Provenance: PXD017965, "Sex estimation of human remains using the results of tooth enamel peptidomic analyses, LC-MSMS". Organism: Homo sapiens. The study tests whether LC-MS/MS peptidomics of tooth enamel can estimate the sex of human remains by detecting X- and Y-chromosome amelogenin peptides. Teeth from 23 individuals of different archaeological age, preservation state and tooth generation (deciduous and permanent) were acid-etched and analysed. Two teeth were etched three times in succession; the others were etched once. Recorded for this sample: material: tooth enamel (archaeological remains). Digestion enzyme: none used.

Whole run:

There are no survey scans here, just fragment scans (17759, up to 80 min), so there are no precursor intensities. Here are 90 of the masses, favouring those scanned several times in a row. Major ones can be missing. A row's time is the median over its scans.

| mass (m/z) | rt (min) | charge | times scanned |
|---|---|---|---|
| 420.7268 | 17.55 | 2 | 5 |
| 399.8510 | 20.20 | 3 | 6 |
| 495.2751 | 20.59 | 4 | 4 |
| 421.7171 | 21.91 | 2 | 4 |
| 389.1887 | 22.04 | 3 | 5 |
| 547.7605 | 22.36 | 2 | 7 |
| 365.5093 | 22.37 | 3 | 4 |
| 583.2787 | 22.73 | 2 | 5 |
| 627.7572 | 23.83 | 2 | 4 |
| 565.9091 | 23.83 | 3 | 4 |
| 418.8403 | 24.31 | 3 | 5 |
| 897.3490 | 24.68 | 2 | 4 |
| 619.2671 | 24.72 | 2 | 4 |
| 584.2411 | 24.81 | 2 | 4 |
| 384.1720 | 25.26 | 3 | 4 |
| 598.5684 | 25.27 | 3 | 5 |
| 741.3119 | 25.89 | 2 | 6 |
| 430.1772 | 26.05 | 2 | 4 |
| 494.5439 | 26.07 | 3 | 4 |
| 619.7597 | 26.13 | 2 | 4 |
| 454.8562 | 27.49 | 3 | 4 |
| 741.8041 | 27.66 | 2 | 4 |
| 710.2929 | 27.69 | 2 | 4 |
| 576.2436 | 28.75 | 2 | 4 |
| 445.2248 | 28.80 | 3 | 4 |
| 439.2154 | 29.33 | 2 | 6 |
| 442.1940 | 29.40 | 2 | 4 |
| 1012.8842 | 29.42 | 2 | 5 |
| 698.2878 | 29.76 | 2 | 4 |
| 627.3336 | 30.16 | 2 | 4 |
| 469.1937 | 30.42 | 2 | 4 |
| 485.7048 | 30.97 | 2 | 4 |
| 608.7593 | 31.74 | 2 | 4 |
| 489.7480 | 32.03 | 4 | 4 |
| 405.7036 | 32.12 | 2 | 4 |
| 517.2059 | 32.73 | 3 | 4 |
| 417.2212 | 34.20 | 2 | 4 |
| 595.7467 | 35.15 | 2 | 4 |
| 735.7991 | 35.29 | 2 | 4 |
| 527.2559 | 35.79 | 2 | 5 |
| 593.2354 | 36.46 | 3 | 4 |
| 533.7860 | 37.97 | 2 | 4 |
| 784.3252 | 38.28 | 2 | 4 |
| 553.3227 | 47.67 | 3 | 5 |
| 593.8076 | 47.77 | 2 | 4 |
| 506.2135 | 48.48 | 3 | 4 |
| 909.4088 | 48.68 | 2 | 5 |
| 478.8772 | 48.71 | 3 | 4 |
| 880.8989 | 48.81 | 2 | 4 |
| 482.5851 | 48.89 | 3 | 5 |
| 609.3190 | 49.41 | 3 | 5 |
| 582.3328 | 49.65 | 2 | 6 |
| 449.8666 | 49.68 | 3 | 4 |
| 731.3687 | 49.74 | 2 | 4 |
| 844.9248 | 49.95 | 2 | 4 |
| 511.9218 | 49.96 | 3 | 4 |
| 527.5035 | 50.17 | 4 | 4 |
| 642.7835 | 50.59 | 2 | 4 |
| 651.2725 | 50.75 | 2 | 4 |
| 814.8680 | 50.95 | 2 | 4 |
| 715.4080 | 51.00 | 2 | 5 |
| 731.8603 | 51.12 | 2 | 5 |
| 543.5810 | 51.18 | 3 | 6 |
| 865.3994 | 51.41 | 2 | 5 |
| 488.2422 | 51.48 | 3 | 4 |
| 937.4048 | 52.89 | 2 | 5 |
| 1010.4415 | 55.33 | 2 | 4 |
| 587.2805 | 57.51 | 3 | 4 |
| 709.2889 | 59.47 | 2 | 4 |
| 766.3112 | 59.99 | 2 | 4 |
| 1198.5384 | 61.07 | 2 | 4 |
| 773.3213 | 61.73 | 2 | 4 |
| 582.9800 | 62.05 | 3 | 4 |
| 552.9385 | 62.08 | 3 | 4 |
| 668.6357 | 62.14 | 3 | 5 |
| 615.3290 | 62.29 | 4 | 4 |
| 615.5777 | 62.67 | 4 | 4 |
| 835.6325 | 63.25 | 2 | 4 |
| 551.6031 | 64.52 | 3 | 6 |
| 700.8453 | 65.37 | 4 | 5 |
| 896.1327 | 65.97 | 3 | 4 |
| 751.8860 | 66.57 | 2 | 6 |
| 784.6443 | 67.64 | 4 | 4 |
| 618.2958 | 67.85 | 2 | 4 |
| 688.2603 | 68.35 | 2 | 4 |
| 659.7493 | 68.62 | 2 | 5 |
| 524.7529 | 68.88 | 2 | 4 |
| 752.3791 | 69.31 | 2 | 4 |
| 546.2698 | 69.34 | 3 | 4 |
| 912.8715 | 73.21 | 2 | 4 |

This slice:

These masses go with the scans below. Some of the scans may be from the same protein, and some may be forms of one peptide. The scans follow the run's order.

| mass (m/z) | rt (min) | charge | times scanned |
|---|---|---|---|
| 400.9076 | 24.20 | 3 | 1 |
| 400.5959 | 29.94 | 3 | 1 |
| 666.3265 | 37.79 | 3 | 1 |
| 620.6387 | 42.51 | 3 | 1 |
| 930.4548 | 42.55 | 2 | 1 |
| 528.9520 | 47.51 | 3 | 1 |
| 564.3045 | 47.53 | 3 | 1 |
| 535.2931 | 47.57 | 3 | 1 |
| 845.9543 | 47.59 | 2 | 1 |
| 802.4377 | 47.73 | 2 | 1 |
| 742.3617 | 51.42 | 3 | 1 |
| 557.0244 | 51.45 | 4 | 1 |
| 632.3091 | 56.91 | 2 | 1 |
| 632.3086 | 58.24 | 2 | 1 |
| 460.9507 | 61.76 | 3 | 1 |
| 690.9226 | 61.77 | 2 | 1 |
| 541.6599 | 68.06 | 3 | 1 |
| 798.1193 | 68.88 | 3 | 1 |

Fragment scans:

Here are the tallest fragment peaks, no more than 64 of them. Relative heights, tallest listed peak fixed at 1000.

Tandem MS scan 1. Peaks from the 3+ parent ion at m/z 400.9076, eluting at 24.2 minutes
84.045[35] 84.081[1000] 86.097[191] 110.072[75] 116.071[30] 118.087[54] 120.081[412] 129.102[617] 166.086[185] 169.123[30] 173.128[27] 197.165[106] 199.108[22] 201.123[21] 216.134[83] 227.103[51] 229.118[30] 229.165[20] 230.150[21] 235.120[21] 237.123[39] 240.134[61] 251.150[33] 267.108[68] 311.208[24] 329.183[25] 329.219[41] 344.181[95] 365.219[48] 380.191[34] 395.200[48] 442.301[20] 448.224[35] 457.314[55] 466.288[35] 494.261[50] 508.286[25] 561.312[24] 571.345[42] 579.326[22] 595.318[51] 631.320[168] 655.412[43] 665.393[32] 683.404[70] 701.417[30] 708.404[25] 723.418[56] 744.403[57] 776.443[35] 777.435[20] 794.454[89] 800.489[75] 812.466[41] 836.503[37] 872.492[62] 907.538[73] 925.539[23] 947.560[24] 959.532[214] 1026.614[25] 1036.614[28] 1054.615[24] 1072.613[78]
Matched peaks:
84.045 → imm(E-18)
84.081 → imm(K-17)
86.097 → imm(L/I)
110.072 → imm(H)
120.081 → imm(F)
166.086 → y1
237.123 → y2
311.208 → b3-18
329.183 → int. EKA
329.219 → b3
365.219 → y3
380.191 → int. IHE
442.301 → int. ISKI
457.314 → b4
494.261 → y4
508.286 → int. KIHE
631.320 → y5
744.403 → y6
836.503 → b7
872.492 → y7
947.560 → b8-17
959.532 → y8
1054.615 → y9-18
1072.613 → y9
Interpretation: KISKIHEKAF (almost certain)

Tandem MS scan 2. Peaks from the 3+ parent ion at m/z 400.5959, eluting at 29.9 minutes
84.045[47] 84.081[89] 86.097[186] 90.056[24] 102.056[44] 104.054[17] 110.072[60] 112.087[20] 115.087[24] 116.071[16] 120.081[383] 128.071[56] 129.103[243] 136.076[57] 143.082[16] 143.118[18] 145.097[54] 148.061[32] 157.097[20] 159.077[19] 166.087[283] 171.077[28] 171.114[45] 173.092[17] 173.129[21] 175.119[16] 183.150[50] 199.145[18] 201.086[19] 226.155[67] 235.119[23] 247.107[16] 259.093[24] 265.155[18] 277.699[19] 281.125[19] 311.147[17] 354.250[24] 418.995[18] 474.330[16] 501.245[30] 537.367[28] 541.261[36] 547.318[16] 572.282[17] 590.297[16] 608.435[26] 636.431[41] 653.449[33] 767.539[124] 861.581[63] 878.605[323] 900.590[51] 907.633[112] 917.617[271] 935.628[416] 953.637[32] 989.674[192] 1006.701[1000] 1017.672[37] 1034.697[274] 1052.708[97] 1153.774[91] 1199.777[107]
Matched peaks:
84.081 → imm(K-17)
86.097 → imm(L/I)
112.087 → imm(R-17)
120.081 → imm(F)
129.103 → int. GV-28
157.097 → int. GV
166.087 → y1
226.155 → int. PK
265.155 → y2
277.699 → b4^2+
537.367 → b4-17
636.431 → b5-17
861.581 → b7-17
878.605 → b7
907.633 → a8
917.617 → b8-18
935.628 → b8
1006.701 → a9
1017.672 → b9-17
1034.697 → b9
1199.777 → prec
Interpretation: RIRKVPKGVF (highly likely)

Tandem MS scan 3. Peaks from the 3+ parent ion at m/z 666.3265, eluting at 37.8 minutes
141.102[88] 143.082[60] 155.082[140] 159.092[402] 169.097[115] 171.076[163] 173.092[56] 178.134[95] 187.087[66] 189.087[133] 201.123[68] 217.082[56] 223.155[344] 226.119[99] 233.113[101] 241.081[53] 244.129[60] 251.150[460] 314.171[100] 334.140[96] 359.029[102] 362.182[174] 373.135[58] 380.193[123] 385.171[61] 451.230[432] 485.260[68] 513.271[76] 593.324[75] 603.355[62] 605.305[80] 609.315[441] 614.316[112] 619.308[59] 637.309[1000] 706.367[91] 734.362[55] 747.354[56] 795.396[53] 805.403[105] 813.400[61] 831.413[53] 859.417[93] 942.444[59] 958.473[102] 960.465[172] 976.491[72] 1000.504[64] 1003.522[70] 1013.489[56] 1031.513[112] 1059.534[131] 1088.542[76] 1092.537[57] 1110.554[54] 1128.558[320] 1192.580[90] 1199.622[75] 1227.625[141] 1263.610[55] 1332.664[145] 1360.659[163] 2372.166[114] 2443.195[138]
Matched peaks:
141.102 → int. PA-28
155.082 → int. AT-18
159.092 → imm(W)
169.097 → int. PA
173.092 → int. AT
189.087 → int. TD-28
217.082 → int. TD
223.155 → a2
226.119 → b4^2+
233.113 → y2
244.129 → int. DK
251.150 → b2
314.171 → int. LEA
362.182 → b3-18
380.193 → b3
385.171 → int. PATD
451.230 → b4
609.315 → a5
614.316 → int. PATDKT
637.309 → b5
706.367 → a6
734.362 → b6
747.354 → y6
805.403 → b7
976.491 → y8
1192.580 → y10
1263.610 → y11
1360.659 → y12
Interpretation: HLEAWPATDKTKQEEVD (almost certain)

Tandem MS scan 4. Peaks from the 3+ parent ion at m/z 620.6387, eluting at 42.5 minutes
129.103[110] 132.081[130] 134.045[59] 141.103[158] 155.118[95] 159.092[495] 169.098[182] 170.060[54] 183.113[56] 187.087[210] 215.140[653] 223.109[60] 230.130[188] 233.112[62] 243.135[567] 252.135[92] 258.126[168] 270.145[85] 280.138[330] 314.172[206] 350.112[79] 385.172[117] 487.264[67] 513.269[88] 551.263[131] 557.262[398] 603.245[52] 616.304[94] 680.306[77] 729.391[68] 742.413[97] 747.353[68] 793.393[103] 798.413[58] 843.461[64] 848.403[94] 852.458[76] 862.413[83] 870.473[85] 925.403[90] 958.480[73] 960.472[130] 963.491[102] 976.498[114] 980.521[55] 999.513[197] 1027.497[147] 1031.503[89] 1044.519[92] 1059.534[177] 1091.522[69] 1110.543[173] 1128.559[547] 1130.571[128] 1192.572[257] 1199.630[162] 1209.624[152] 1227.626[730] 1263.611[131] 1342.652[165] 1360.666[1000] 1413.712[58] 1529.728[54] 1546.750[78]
Relative to scan 3, this peptide measures about 137.06 Da lighter. Shared peaks include that scan's y2, y6, y8, y10, y11 and y12. Moved by the same mass: scan 3's b3 to 243.135 (b2 here), b4 to 314.172 (b3 here).
Matched peaks:
134.045 → y1
159.092 → imm(W)
215.140 → a2
233.112 → y2
243.135 → b2
252.135 → int. PAT-18
270.145 → int. PAT
314.172 → b3
385.172 → int. PATD
513.269 → int. PATDK
747.353 → y6
848.403 → y7
958.480 → y8-18
976.498 → y8
1091.522 → y9
1192.572 → y10
1263.611 → y11
1342.652 → y12-18
1360.666 → y12
1529.728 → y13-17
1546.750 → y13
Interpretation: LEAWPATDKTKQEEVD (almost certain)

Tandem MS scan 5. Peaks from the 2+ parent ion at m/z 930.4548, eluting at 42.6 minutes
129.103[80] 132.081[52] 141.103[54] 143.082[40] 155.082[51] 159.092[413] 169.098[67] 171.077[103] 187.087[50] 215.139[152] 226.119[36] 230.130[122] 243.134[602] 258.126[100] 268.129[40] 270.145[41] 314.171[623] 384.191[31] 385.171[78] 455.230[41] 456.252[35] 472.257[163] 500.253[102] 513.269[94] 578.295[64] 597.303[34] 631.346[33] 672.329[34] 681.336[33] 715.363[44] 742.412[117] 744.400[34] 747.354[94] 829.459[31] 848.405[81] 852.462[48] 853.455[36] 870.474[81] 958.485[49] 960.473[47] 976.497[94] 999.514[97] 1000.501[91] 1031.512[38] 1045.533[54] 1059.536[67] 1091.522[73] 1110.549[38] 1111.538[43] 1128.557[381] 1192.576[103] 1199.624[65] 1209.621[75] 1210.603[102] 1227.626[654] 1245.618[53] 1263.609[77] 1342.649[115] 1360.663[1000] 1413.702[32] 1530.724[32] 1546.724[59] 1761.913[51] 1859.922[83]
Same neutral mass as scan 4, in a different charge state and at about the same time. Shared peaks include that scan's b3, y6, y7, y8, y9, y10, y11 and y12.
Matched peaks:
141.103 → int. PA-28
159.092 → imm(W)
169.098 → int. PA
215.139 → a2
230.130 → int. AW-28
243.134 → b2
258.126 → int. AW
270.145 → int. PAT
314.171 → b3
385.171 → int. PATD
472.257 → a4
500.253 → b4
513.269 → int. PATDK
597.303 → b5
747.354 → y6
848.405 → y7
958.485 → y8-18
976.497 → y8
1091.522 → y9
1192.576 → y10
1263.609 → y11
1342.649 → y12-18
1360.663 → y12
Interpretation: LEAWPATDKTKQEEVD (almost certain)

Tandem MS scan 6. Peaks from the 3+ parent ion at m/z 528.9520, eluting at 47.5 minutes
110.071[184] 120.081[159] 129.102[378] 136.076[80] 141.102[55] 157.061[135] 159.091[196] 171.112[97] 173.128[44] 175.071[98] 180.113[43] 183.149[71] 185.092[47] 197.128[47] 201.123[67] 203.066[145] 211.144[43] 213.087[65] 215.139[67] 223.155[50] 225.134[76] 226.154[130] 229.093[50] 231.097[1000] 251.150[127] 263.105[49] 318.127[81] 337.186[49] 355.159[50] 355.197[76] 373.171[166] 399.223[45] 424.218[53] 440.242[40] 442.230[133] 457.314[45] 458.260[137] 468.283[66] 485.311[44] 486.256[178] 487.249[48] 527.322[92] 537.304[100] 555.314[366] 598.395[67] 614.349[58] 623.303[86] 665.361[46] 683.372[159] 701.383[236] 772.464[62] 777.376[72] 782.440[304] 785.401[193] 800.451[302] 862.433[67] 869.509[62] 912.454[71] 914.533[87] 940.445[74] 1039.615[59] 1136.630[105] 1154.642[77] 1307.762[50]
Matched peaks:
171.112 → int. LG
173.128 → int. IS-28
175.071 → a2
185.092 → int. SP
197.128 → int. VP
201.123 → int. IS
203.066 → b2
213.087 → y2-18
226.154 → int. PK
231.097 → y2
318.127 → y3
337.186 → int. PKE-18
355.159 → b4-18
355.197 → int. PKE
373.171 → b4
399.223 → int. DLGL
458.260 → a5
468.283 → int. PKEI
486.256 → b5
555.314 → int. PKEIS
614.349 → b6
683.372 → b7-18
701.383 → b7
782.440 → b8-18
785.401 → y7
800.451 → b8
1136.630 → b11-18
1154.642 → b11
Interpretation: SDLGLKSVPKEISPD (almost certain)

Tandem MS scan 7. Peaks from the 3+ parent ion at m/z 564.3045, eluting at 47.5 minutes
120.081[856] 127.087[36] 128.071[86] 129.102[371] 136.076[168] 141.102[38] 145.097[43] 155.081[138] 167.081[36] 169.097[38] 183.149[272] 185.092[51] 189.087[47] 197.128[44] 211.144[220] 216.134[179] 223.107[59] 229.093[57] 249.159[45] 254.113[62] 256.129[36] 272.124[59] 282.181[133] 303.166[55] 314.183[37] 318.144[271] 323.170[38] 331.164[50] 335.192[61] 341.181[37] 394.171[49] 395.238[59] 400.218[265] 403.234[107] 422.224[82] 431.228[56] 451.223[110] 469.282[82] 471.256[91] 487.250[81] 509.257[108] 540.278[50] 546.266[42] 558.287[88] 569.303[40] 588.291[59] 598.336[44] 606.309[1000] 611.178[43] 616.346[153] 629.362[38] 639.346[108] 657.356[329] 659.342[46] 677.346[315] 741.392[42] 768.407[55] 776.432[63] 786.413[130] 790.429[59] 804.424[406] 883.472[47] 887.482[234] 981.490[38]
Matched peaks:
120.081 → imm(F)
127.087 → int. GP-28
141.102 → int. AP-28
155.081 → int. GP
167.081 → int. PS-18
169.097 → int. AP
183.149 → int. PL-28
185.092 → int. PS
189.087 → b2
211.144 → int. PL
216.134 → int. SK
254.113 → int. PSS-18
256.129 → int. APS
272.124 → int. PSS
282.181 → int. PLA
303.166 → int. SSK
335.192 → y3
341.181 → int. GPSV
400.218 → int. PSSK
422.224 → y4
431.228 → int. PSVF
471.256 → b5
487.250 → int. PSSKS
509.257 → y5
540.278 → b6-18
558.287 → b6
606.309 → y6
629.362 → a7
639.346 → b7-18
657.356 → b7
659.342 → y7-18
677.346 → y7
776.432 → a8
790.429 → y8
804.424 → b8
883.472 → b9-18
887.482 → y9
Interpretation: STKGPSVFPLAPSSKST (almost certain)

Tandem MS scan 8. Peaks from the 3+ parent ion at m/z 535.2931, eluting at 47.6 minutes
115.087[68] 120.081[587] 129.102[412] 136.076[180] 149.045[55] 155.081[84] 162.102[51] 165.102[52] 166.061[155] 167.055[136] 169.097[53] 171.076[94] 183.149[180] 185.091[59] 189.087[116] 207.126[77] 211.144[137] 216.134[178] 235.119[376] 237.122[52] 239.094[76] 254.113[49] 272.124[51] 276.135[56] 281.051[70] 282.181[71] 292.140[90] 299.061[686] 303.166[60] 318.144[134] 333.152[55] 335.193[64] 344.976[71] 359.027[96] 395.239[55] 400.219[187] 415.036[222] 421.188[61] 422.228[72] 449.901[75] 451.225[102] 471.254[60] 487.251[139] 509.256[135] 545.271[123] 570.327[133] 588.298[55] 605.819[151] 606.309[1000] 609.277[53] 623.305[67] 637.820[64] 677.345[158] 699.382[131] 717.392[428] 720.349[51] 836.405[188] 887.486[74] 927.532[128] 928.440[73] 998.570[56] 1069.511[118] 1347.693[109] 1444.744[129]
Against scan 7, this peptide measures about 87.03 Da lighter. Shared peaks include scan 7's y3, y4, y5, y6, y7 and y9. Shifted by that mass: scan 7's b6 to 471.254 (b5 here), b7 to 570.327 (b6 here), b8 to 717.392 (b7 here).
Matched peaks:
120.081 → imm(F)
189.087 → y2-18
254.113 → int. PSS-18
272.124 → int. PSS
282.181 → int. PLA
303.166 → int. SSK
335.193 → y3
400.219 → int. PSSK
422.228 → y4
471.254 → b5
487.251 → int. PSSKS
509.256 → y5
570.327 → b6
588.298 → y6-18
606.309 → y6
677.345 → y7
699.382 → b14^2+
717.392 → b7
887.486 → y9
927.532 → b9
998.570 → b10
Interpretation: TKGPSVFPLAPSSKST (almost certain)

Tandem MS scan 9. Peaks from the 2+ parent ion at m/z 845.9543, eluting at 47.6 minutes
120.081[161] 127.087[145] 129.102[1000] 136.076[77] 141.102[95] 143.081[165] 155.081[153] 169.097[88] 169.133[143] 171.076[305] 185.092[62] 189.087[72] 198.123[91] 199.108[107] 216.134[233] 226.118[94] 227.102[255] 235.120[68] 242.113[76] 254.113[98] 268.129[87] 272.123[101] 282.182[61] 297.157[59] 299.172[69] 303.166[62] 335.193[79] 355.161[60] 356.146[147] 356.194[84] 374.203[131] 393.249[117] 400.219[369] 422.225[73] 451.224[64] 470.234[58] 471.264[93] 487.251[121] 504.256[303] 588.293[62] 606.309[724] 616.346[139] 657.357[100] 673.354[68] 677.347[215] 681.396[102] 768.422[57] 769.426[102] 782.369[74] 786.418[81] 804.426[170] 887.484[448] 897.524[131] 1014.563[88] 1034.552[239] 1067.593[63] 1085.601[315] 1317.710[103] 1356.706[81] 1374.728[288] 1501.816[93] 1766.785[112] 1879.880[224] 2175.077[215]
The same neutral mass as scan 7, at another charge and at about the same time. The peaks in common include that scan's b2, b7, b8, y3, y4, y6, y7 and y9.
Matched peaks:
120.081 → imm(F)
127.087 → int. GP-28
141.102 → int. AP-28
155.081 → int. GP
169.097 → int. AP
171.076 → b2-18
185.092 → int. PS
189.087 → b2
198.123 → int. SK-18
216.134 → int. SK
242.113 → int. GPS
254.113 → int. PSS-18
272.123 → int. PSS
282.182 → int. PLA
299.172 → b3-18
303.166 → int. SSK
335.193 → y3
356.194 → b4-18
374.203 → b4
400.219 → int. PSSK
422.225 → y4
487.251 → int. PSSKS
588.293 → y6-18
606.309 → y6
657.357 → b7
677.347 → y7
786.418 → b16^2+
804.426 → b8
887.484 → y9
1014.563 → b10
1034.552 → y10
1067.593 → b11-18
1085.601 → b11
1317.710 → y13
1356.706 → b14
1374.728 → y14
Interpretation: STKGPSVFPLAPSSKST (almost certain)

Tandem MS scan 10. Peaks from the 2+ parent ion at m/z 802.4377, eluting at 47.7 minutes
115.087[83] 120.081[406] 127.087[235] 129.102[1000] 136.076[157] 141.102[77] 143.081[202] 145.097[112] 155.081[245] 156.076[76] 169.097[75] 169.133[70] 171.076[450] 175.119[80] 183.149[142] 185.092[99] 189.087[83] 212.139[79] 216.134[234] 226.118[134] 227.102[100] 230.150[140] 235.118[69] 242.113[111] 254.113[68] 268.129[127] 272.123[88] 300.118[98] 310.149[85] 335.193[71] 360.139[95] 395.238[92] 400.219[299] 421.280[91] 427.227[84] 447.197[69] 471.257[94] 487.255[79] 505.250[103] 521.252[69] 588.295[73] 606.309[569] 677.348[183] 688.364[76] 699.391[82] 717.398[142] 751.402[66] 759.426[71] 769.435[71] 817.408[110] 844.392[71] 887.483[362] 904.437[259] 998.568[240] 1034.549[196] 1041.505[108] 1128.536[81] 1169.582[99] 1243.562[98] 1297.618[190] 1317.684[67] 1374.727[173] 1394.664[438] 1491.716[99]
Same neutral mass as scan 8, at another charge and at about the same time. Shared peaks include scan 8's b5, b7, b10, b14^2+, y3, y6, y7 and y9.
Matched peaks:
120.081 → imm(F)
189.087 → y2-18
212.139 → b2-18
230.150 → b2
242.113 → int. GPS
254.113 → int. PSS-18
272.123 → int. PSS
335.193 → y3
400.219 → int. PSSK
471.257 → b5
487.255 → int. PSSKS
588.295 → y6-18
606.309 → y6
677.348 → y7
699.391 → b14^2+
717.398 → b7
887.483 → y9
998.568 → b10
1034.549 → y10
1374.727 → y14
Interpretation: TKGPSVFPLAPSSKST (almost certain)

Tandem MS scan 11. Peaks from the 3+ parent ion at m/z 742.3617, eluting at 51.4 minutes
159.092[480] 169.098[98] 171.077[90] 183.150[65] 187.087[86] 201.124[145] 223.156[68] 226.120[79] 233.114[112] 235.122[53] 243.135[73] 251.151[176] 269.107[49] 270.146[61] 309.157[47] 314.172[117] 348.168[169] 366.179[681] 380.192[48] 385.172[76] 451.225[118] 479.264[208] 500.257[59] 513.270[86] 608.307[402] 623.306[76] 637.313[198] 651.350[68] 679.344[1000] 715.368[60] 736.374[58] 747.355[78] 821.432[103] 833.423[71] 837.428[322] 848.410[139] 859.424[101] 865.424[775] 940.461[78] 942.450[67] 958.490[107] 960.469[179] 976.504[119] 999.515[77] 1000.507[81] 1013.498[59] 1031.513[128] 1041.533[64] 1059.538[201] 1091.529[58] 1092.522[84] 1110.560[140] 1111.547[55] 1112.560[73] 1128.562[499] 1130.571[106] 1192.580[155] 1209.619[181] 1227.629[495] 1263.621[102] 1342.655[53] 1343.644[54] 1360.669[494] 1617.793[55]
Relative to scan 3, the neutral mass is about 228.11 Da heavier. The peaks in common include scan 3's y2, y6, y8, y10, y11 and y12. Moved by the same mass: that scan's b2 to 479.264 (b4 here), b3 to 608.307 (b5 here), b4 to 679.344 (b6 here), b5 to 865.424 (b7 here).
Matched peaks:
159.092 → imm(W)
169.098 → int. PA
201.124 → a2
223.156 → int. LH-28
233.114 → y2
243.135 → int. LE
251.151 → int. LH
270.146 → int. PAT
314.172 → int. LEA
348.168 → b3-18
366.179 → b3
380.192 → int. HLE
385.172 → int. PATD
479.264 → b4
500.257 → int. LEAW
513.270 → int. PATDK
608.307 → b5
623.306 → y11-18^2+
651.350 → a6
679.344 → b6
736.374 → prec-18^3+
747.355 → y6
837.428 → a7
848.410 → y7
859.424 → b15-17^2+
865.424 → b7
958.490 → y8-18
976.504 → y8
1091.529 → y9
1192.580 → y10
1263.621 → y11
1342.655 → y12-18
1343.644 → y12-17
1360.669 → y12
1617.793 → y14
Interpretation: DLHLEAWPATDKTKQEEVD (almost certain)

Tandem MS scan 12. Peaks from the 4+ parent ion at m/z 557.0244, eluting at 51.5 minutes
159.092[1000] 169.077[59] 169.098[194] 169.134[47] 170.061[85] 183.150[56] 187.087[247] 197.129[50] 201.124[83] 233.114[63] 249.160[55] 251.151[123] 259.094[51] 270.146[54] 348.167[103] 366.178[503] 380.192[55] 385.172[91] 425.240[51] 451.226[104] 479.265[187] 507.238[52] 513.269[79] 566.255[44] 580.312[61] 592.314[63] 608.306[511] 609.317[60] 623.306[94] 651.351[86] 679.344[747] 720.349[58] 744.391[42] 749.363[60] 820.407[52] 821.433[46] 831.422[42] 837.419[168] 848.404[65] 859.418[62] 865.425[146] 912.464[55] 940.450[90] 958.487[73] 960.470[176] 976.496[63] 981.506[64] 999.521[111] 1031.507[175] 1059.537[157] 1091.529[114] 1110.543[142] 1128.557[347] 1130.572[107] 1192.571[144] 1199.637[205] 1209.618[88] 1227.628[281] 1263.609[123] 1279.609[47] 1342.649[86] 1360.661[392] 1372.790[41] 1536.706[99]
The same neutral mass as scan 11, at another charge and at about the same time. The peaks in common include that scan's b7, y2, y7, y8, y9, y10, y11 and y12.
Matched peaks:
159.092 → imm(W)
169.098 → int. PA
201.124 → a2
233.114 → y2
251.151 → int. LH
259.094 → int. EE
270.146 → int. PAT
348.167 → b3-18
366.178 → b3
380.192 → int. HLE
385.172 → int. PATD
479.265 → b4
513.269 → int. PATDK
580.312 → a5
608.306 → b5
623.306 → y11-18^2+
651.351 → a6
679.344 → b6
848.404 → y7
865.425 → b7
958.487 → y8-18
976.496 → y8
1091.529 → y9
1192.571 → y10
1263.609 → y11
1342.649 → y12-18
1360.661 → y12
Interpretation: DLHLEAWPATDKTKQEEVD (almost certain)

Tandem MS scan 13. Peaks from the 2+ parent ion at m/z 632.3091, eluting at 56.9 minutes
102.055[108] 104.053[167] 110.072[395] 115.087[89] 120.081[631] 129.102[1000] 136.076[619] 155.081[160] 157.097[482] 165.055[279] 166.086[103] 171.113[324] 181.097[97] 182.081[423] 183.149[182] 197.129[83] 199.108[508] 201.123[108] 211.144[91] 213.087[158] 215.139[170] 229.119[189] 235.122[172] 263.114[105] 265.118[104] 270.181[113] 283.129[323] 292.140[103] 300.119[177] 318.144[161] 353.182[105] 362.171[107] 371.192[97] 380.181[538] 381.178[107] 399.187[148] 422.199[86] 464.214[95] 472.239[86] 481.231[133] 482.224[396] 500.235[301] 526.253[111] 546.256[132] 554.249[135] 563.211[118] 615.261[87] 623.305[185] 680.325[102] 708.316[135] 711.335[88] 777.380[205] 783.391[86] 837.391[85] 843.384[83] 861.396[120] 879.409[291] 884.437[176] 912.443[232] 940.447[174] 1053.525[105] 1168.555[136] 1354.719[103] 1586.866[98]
Matched peaks:
129.102 → a2
136.076 → imm(Y)
157.097 → b2
182.081 → y1
265.118 → y2-18
270.181 → b3
283.129 → y2
300.119 → int. PDS
362.171 → y3-18
380.181 → y3
399.187 → int. PDSV
481.231 → y4
500.235 → int. PDSVT
623.305 → prec-18^2+
783.391 → b8
861.396 → y8-18
879.409 → y8
884.437 → b9
Interpretation: GVLDPDSVTPTY (almost certain)

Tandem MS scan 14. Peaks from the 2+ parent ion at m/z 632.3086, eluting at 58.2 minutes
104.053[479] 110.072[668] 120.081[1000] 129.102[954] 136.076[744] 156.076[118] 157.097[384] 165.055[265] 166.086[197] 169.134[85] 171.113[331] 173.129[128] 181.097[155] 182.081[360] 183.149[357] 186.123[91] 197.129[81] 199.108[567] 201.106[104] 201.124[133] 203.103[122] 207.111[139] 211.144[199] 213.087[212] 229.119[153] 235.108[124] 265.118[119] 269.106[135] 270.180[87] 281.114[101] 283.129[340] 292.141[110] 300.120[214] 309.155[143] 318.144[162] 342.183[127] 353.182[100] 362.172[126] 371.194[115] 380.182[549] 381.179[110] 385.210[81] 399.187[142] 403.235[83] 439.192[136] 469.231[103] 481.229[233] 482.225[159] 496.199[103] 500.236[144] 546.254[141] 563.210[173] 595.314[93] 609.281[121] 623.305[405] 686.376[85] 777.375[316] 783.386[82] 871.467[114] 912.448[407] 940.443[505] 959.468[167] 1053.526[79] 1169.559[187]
Same precursor as scan 13. Recurring here: scan 13's b2, b3, b8, y1, y2, y3 and y4.
Matched peaks:
129.102 → a2
136.076 → imm(Y)
157.097 → b2
182.081 → y1
265.118 → y2-18
270.180 → b3
283.129 → y2
300.120 → int. PDS
362.172 → y3-18
380.182 → y3
385.210 → b4
399.187 → int. PDSV
481.229 → y4
500.236 → int. PDSVT
623.305 → prec-18^2+
783.386 → b8
Interpretation: GVLDPDSVTPTY (highly likely) / GVLDDPSVTPTY (less likely)
Two adjacent residues could be the other way round.

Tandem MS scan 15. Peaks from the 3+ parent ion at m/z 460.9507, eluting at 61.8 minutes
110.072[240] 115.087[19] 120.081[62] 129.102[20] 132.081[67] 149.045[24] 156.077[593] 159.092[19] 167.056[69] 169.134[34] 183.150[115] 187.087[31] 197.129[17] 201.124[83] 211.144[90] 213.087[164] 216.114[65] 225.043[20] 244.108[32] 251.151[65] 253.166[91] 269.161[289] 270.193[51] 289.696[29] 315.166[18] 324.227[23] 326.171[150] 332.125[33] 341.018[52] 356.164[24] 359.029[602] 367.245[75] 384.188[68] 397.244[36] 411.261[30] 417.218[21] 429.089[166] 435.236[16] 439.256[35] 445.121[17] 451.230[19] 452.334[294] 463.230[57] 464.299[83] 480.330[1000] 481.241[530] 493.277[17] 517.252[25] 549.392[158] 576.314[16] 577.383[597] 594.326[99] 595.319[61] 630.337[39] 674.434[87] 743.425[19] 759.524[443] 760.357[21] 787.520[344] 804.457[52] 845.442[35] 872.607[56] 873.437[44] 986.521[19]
Matched peaks:
110.072 → imm(H)
156.077 → y1
183.150 → int. PL-28
211.144 → int. PL
213.087 → int. PD
251.151 → y2-18
253.166 → b2-17
269.161 → y2
270.193 → b2
324.227 → int. PIL
326.171 → int. LPD
367.245 → b3
384.188 → y3
439.256 → int. ILPD
452.334 → a4
463.230 → y4-18
464.299 → int. RPLP
480.330 → b4
481.241 → y4
576.314 → y5-18
577.383 → b5
594.326 → y5
674.434 → b6
759.524 → a7
787.520 → b7
804.457 → y7
Interpretation: LRPLPPILPDLH (almost certain)

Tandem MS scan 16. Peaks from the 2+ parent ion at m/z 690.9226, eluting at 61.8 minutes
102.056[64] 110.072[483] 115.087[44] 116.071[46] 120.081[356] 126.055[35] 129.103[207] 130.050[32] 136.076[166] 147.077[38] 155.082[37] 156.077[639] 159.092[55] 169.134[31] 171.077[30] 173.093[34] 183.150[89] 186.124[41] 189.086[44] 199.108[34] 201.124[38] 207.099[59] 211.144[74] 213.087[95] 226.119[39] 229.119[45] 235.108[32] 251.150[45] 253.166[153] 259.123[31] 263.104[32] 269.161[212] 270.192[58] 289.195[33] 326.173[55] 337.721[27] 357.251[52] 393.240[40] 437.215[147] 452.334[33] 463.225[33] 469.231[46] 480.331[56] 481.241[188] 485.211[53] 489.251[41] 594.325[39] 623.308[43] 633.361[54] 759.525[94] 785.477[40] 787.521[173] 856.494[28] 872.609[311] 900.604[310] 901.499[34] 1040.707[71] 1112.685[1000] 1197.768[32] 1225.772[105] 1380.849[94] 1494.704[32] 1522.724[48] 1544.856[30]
Same neutral mass as scan 15, at another charge and at about the same time. Shared peaks include that scan's b2, b4, b7, y1, y2, y4 and y5.
Matched peaks:
110.072 → imm(H)
156.077 → y1
183.150 → int. PL-28
201.124 → int. DL-28
211.144 → int. PL
213.087 → int. PD
229.119 → int. DL
251.150 → y2-18
253.166 → b2-17
269.161 → y2
270.192 → b2
326.173 → int. LPD
337.721 → b6^2+
452.334 → a4
480.331 → b4
481.241 → y4
594.325 → y5
633.361 → int. PPILPD
759.525 → a7
787.521 → b7
872.609 → a8
900.604 → b8
1112.685 → b10
1197.768 → a11
1225.772 → b11
Interpretation: LRPLPPILPDLH (almost certain)

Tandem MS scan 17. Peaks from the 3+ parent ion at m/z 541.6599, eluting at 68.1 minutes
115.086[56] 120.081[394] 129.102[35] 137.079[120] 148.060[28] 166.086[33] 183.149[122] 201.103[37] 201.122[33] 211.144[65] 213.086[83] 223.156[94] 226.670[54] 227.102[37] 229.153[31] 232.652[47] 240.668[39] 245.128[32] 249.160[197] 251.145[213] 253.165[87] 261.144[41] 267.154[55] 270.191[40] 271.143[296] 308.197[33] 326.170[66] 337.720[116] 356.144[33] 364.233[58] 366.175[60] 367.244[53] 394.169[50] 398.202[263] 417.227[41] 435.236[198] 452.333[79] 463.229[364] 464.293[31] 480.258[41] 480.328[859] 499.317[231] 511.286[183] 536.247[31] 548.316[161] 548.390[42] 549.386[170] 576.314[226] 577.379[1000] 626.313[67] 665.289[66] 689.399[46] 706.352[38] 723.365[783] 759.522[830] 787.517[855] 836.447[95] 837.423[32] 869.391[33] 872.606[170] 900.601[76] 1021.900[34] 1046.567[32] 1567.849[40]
Compared with scan 16, the neutral mass is about 242.13 Da heavier. The peaks in common include that scan's b2, b4, b6^2+, b7 and b8. Moved by the same mass: scan 16's y1 to 398.202 (y3 here), y2 to 511.286 (y4 here), y4 to 723.365 (y6 here), y5 to 836.447 (y7 here).
Matched peaks:
148.060 → y1
183.149 → int. PL-28
211.144 → int. PL
213.086 → int. PD
240.668 → b4^2+
253.165 → b2-17
261.144 → y2
270.191 → b2
308.197 → int. PLP
326.170 → int. LPD
337.720 → b6^2+
364.233 → int. LHL
366.175 → int. DLH
367.244 → b3
398.202 → y3
452.333 → a4
463.229 → int. PDLH
480.328 → b4
511.286 → y4
549.386 → a5
576.314 → int. PDLHL
577.379 → b5
626.313 → y5
723.365 → y6
759.522 → a7
787.517 → b7
836.447 → y7
872.606 → a8
900.601 → b8
Interpretation: LRPLPPILPDLHLE (almost certain)

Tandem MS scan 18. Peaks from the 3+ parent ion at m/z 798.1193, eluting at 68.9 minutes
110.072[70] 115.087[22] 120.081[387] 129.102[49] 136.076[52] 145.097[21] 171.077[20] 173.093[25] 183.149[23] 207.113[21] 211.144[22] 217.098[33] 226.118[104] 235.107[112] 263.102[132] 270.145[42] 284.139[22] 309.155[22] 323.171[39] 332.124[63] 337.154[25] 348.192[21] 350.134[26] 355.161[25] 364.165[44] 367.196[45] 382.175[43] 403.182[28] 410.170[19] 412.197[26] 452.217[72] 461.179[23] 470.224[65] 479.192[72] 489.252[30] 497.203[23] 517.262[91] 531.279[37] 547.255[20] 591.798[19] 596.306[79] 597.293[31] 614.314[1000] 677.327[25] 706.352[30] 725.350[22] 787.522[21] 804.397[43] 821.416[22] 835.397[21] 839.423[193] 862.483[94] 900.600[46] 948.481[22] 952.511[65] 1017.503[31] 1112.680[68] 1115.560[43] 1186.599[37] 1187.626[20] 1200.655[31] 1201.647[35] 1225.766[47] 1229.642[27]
Relative to scan 16, this peptide measures about 1011.51 Da heavier. The peaks in common include scan 16's b7, b8, b10 and b11.
Matched peaks:
110.072 → imm(H)
129.102 → y1-18
173.093 → y3-18^2+
531.279 → y5
787.522 → b7
900.600 → b8
1112.680 → b10
1225.766 → b11
Interpretation: LRPLPPILPDLHLEAWPATDK (highly likely)

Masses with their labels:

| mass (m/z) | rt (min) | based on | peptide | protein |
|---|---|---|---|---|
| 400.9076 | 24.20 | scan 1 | KISKIHEKAF | BGN |
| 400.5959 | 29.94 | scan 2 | RIRKVPKGVF | BGN |
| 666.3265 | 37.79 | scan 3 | HLEAWPATDKTKQEEVD | AMELY |
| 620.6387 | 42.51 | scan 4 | LEAWPATDKTKQEEVD | AMELY |
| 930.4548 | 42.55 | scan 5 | LEAWPATDKTKQEEVD | AMELY |
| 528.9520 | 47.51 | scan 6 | SDLGLKSVPKEISPD | BGN |
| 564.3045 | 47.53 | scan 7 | STKGPSVFPLAPSSKST | Immunoglobulin gamma-1 heavy chain (P0DOX5) (or a close relative) |
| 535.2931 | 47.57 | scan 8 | TKGPSVFPLAPSSKST | Immunoglobulin gamma-1 heavy chain (P0DOX5) (or a close relative) |
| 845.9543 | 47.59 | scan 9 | STKGPSVFPLAPSSKST | Immunoglobulin gamma-1 heavy chain (P0DOX5) (or a close relative) |
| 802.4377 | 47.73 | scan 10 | TKGPSVFPLAPSSKST | Immunoglobulin gamma-1 heavy chain (P0DOX5) (or a close relative) |
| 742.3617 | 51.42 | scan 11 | DLHLEAWPATDKTKQEEVD | AMELY |
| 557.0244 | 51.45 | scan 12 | DLHLEAWPATDKTKQEEVD | AMELY |
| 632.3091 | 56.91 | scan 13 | GVLDPDSVTPTY | BGN |
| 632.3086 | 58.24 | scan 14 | GVLDPDSVTPTY | BGN |
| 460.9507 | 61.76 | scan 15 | LRPLPPILPDLH | AMELY |
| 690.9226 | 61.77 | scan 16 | LRPLPPILPDLH | AMELY |
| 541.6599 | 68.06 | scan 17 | LRPLPPILPDLHLE | AMELY |
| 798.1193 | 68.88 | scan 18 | LRPLPPILPDLHLEAWPATDK | AMELY |

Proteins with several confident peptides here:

- Scans 1, 2, 6, 13 and 14: 4 peptides of Biglycan (BGN, P21810). These scans cover residues 48-59, 77-91, 125-134 and 170-179 of its 368 residues.
- Scans 3, 4, 5, 11, 12, 15, 16, 17 and 18: 6 peptides of Amelogenin, Y isoform (AMELY, Q99218). These scans cover residues 179-206 of its 206 residues.
- Scans 7, 8, 9 and 10: 2 peptides of Immunoglobulin gamma-1 heavy chain (P0DOX5). These scans cover residues 121-137 of its 449 residues. Each could also come from a close relative.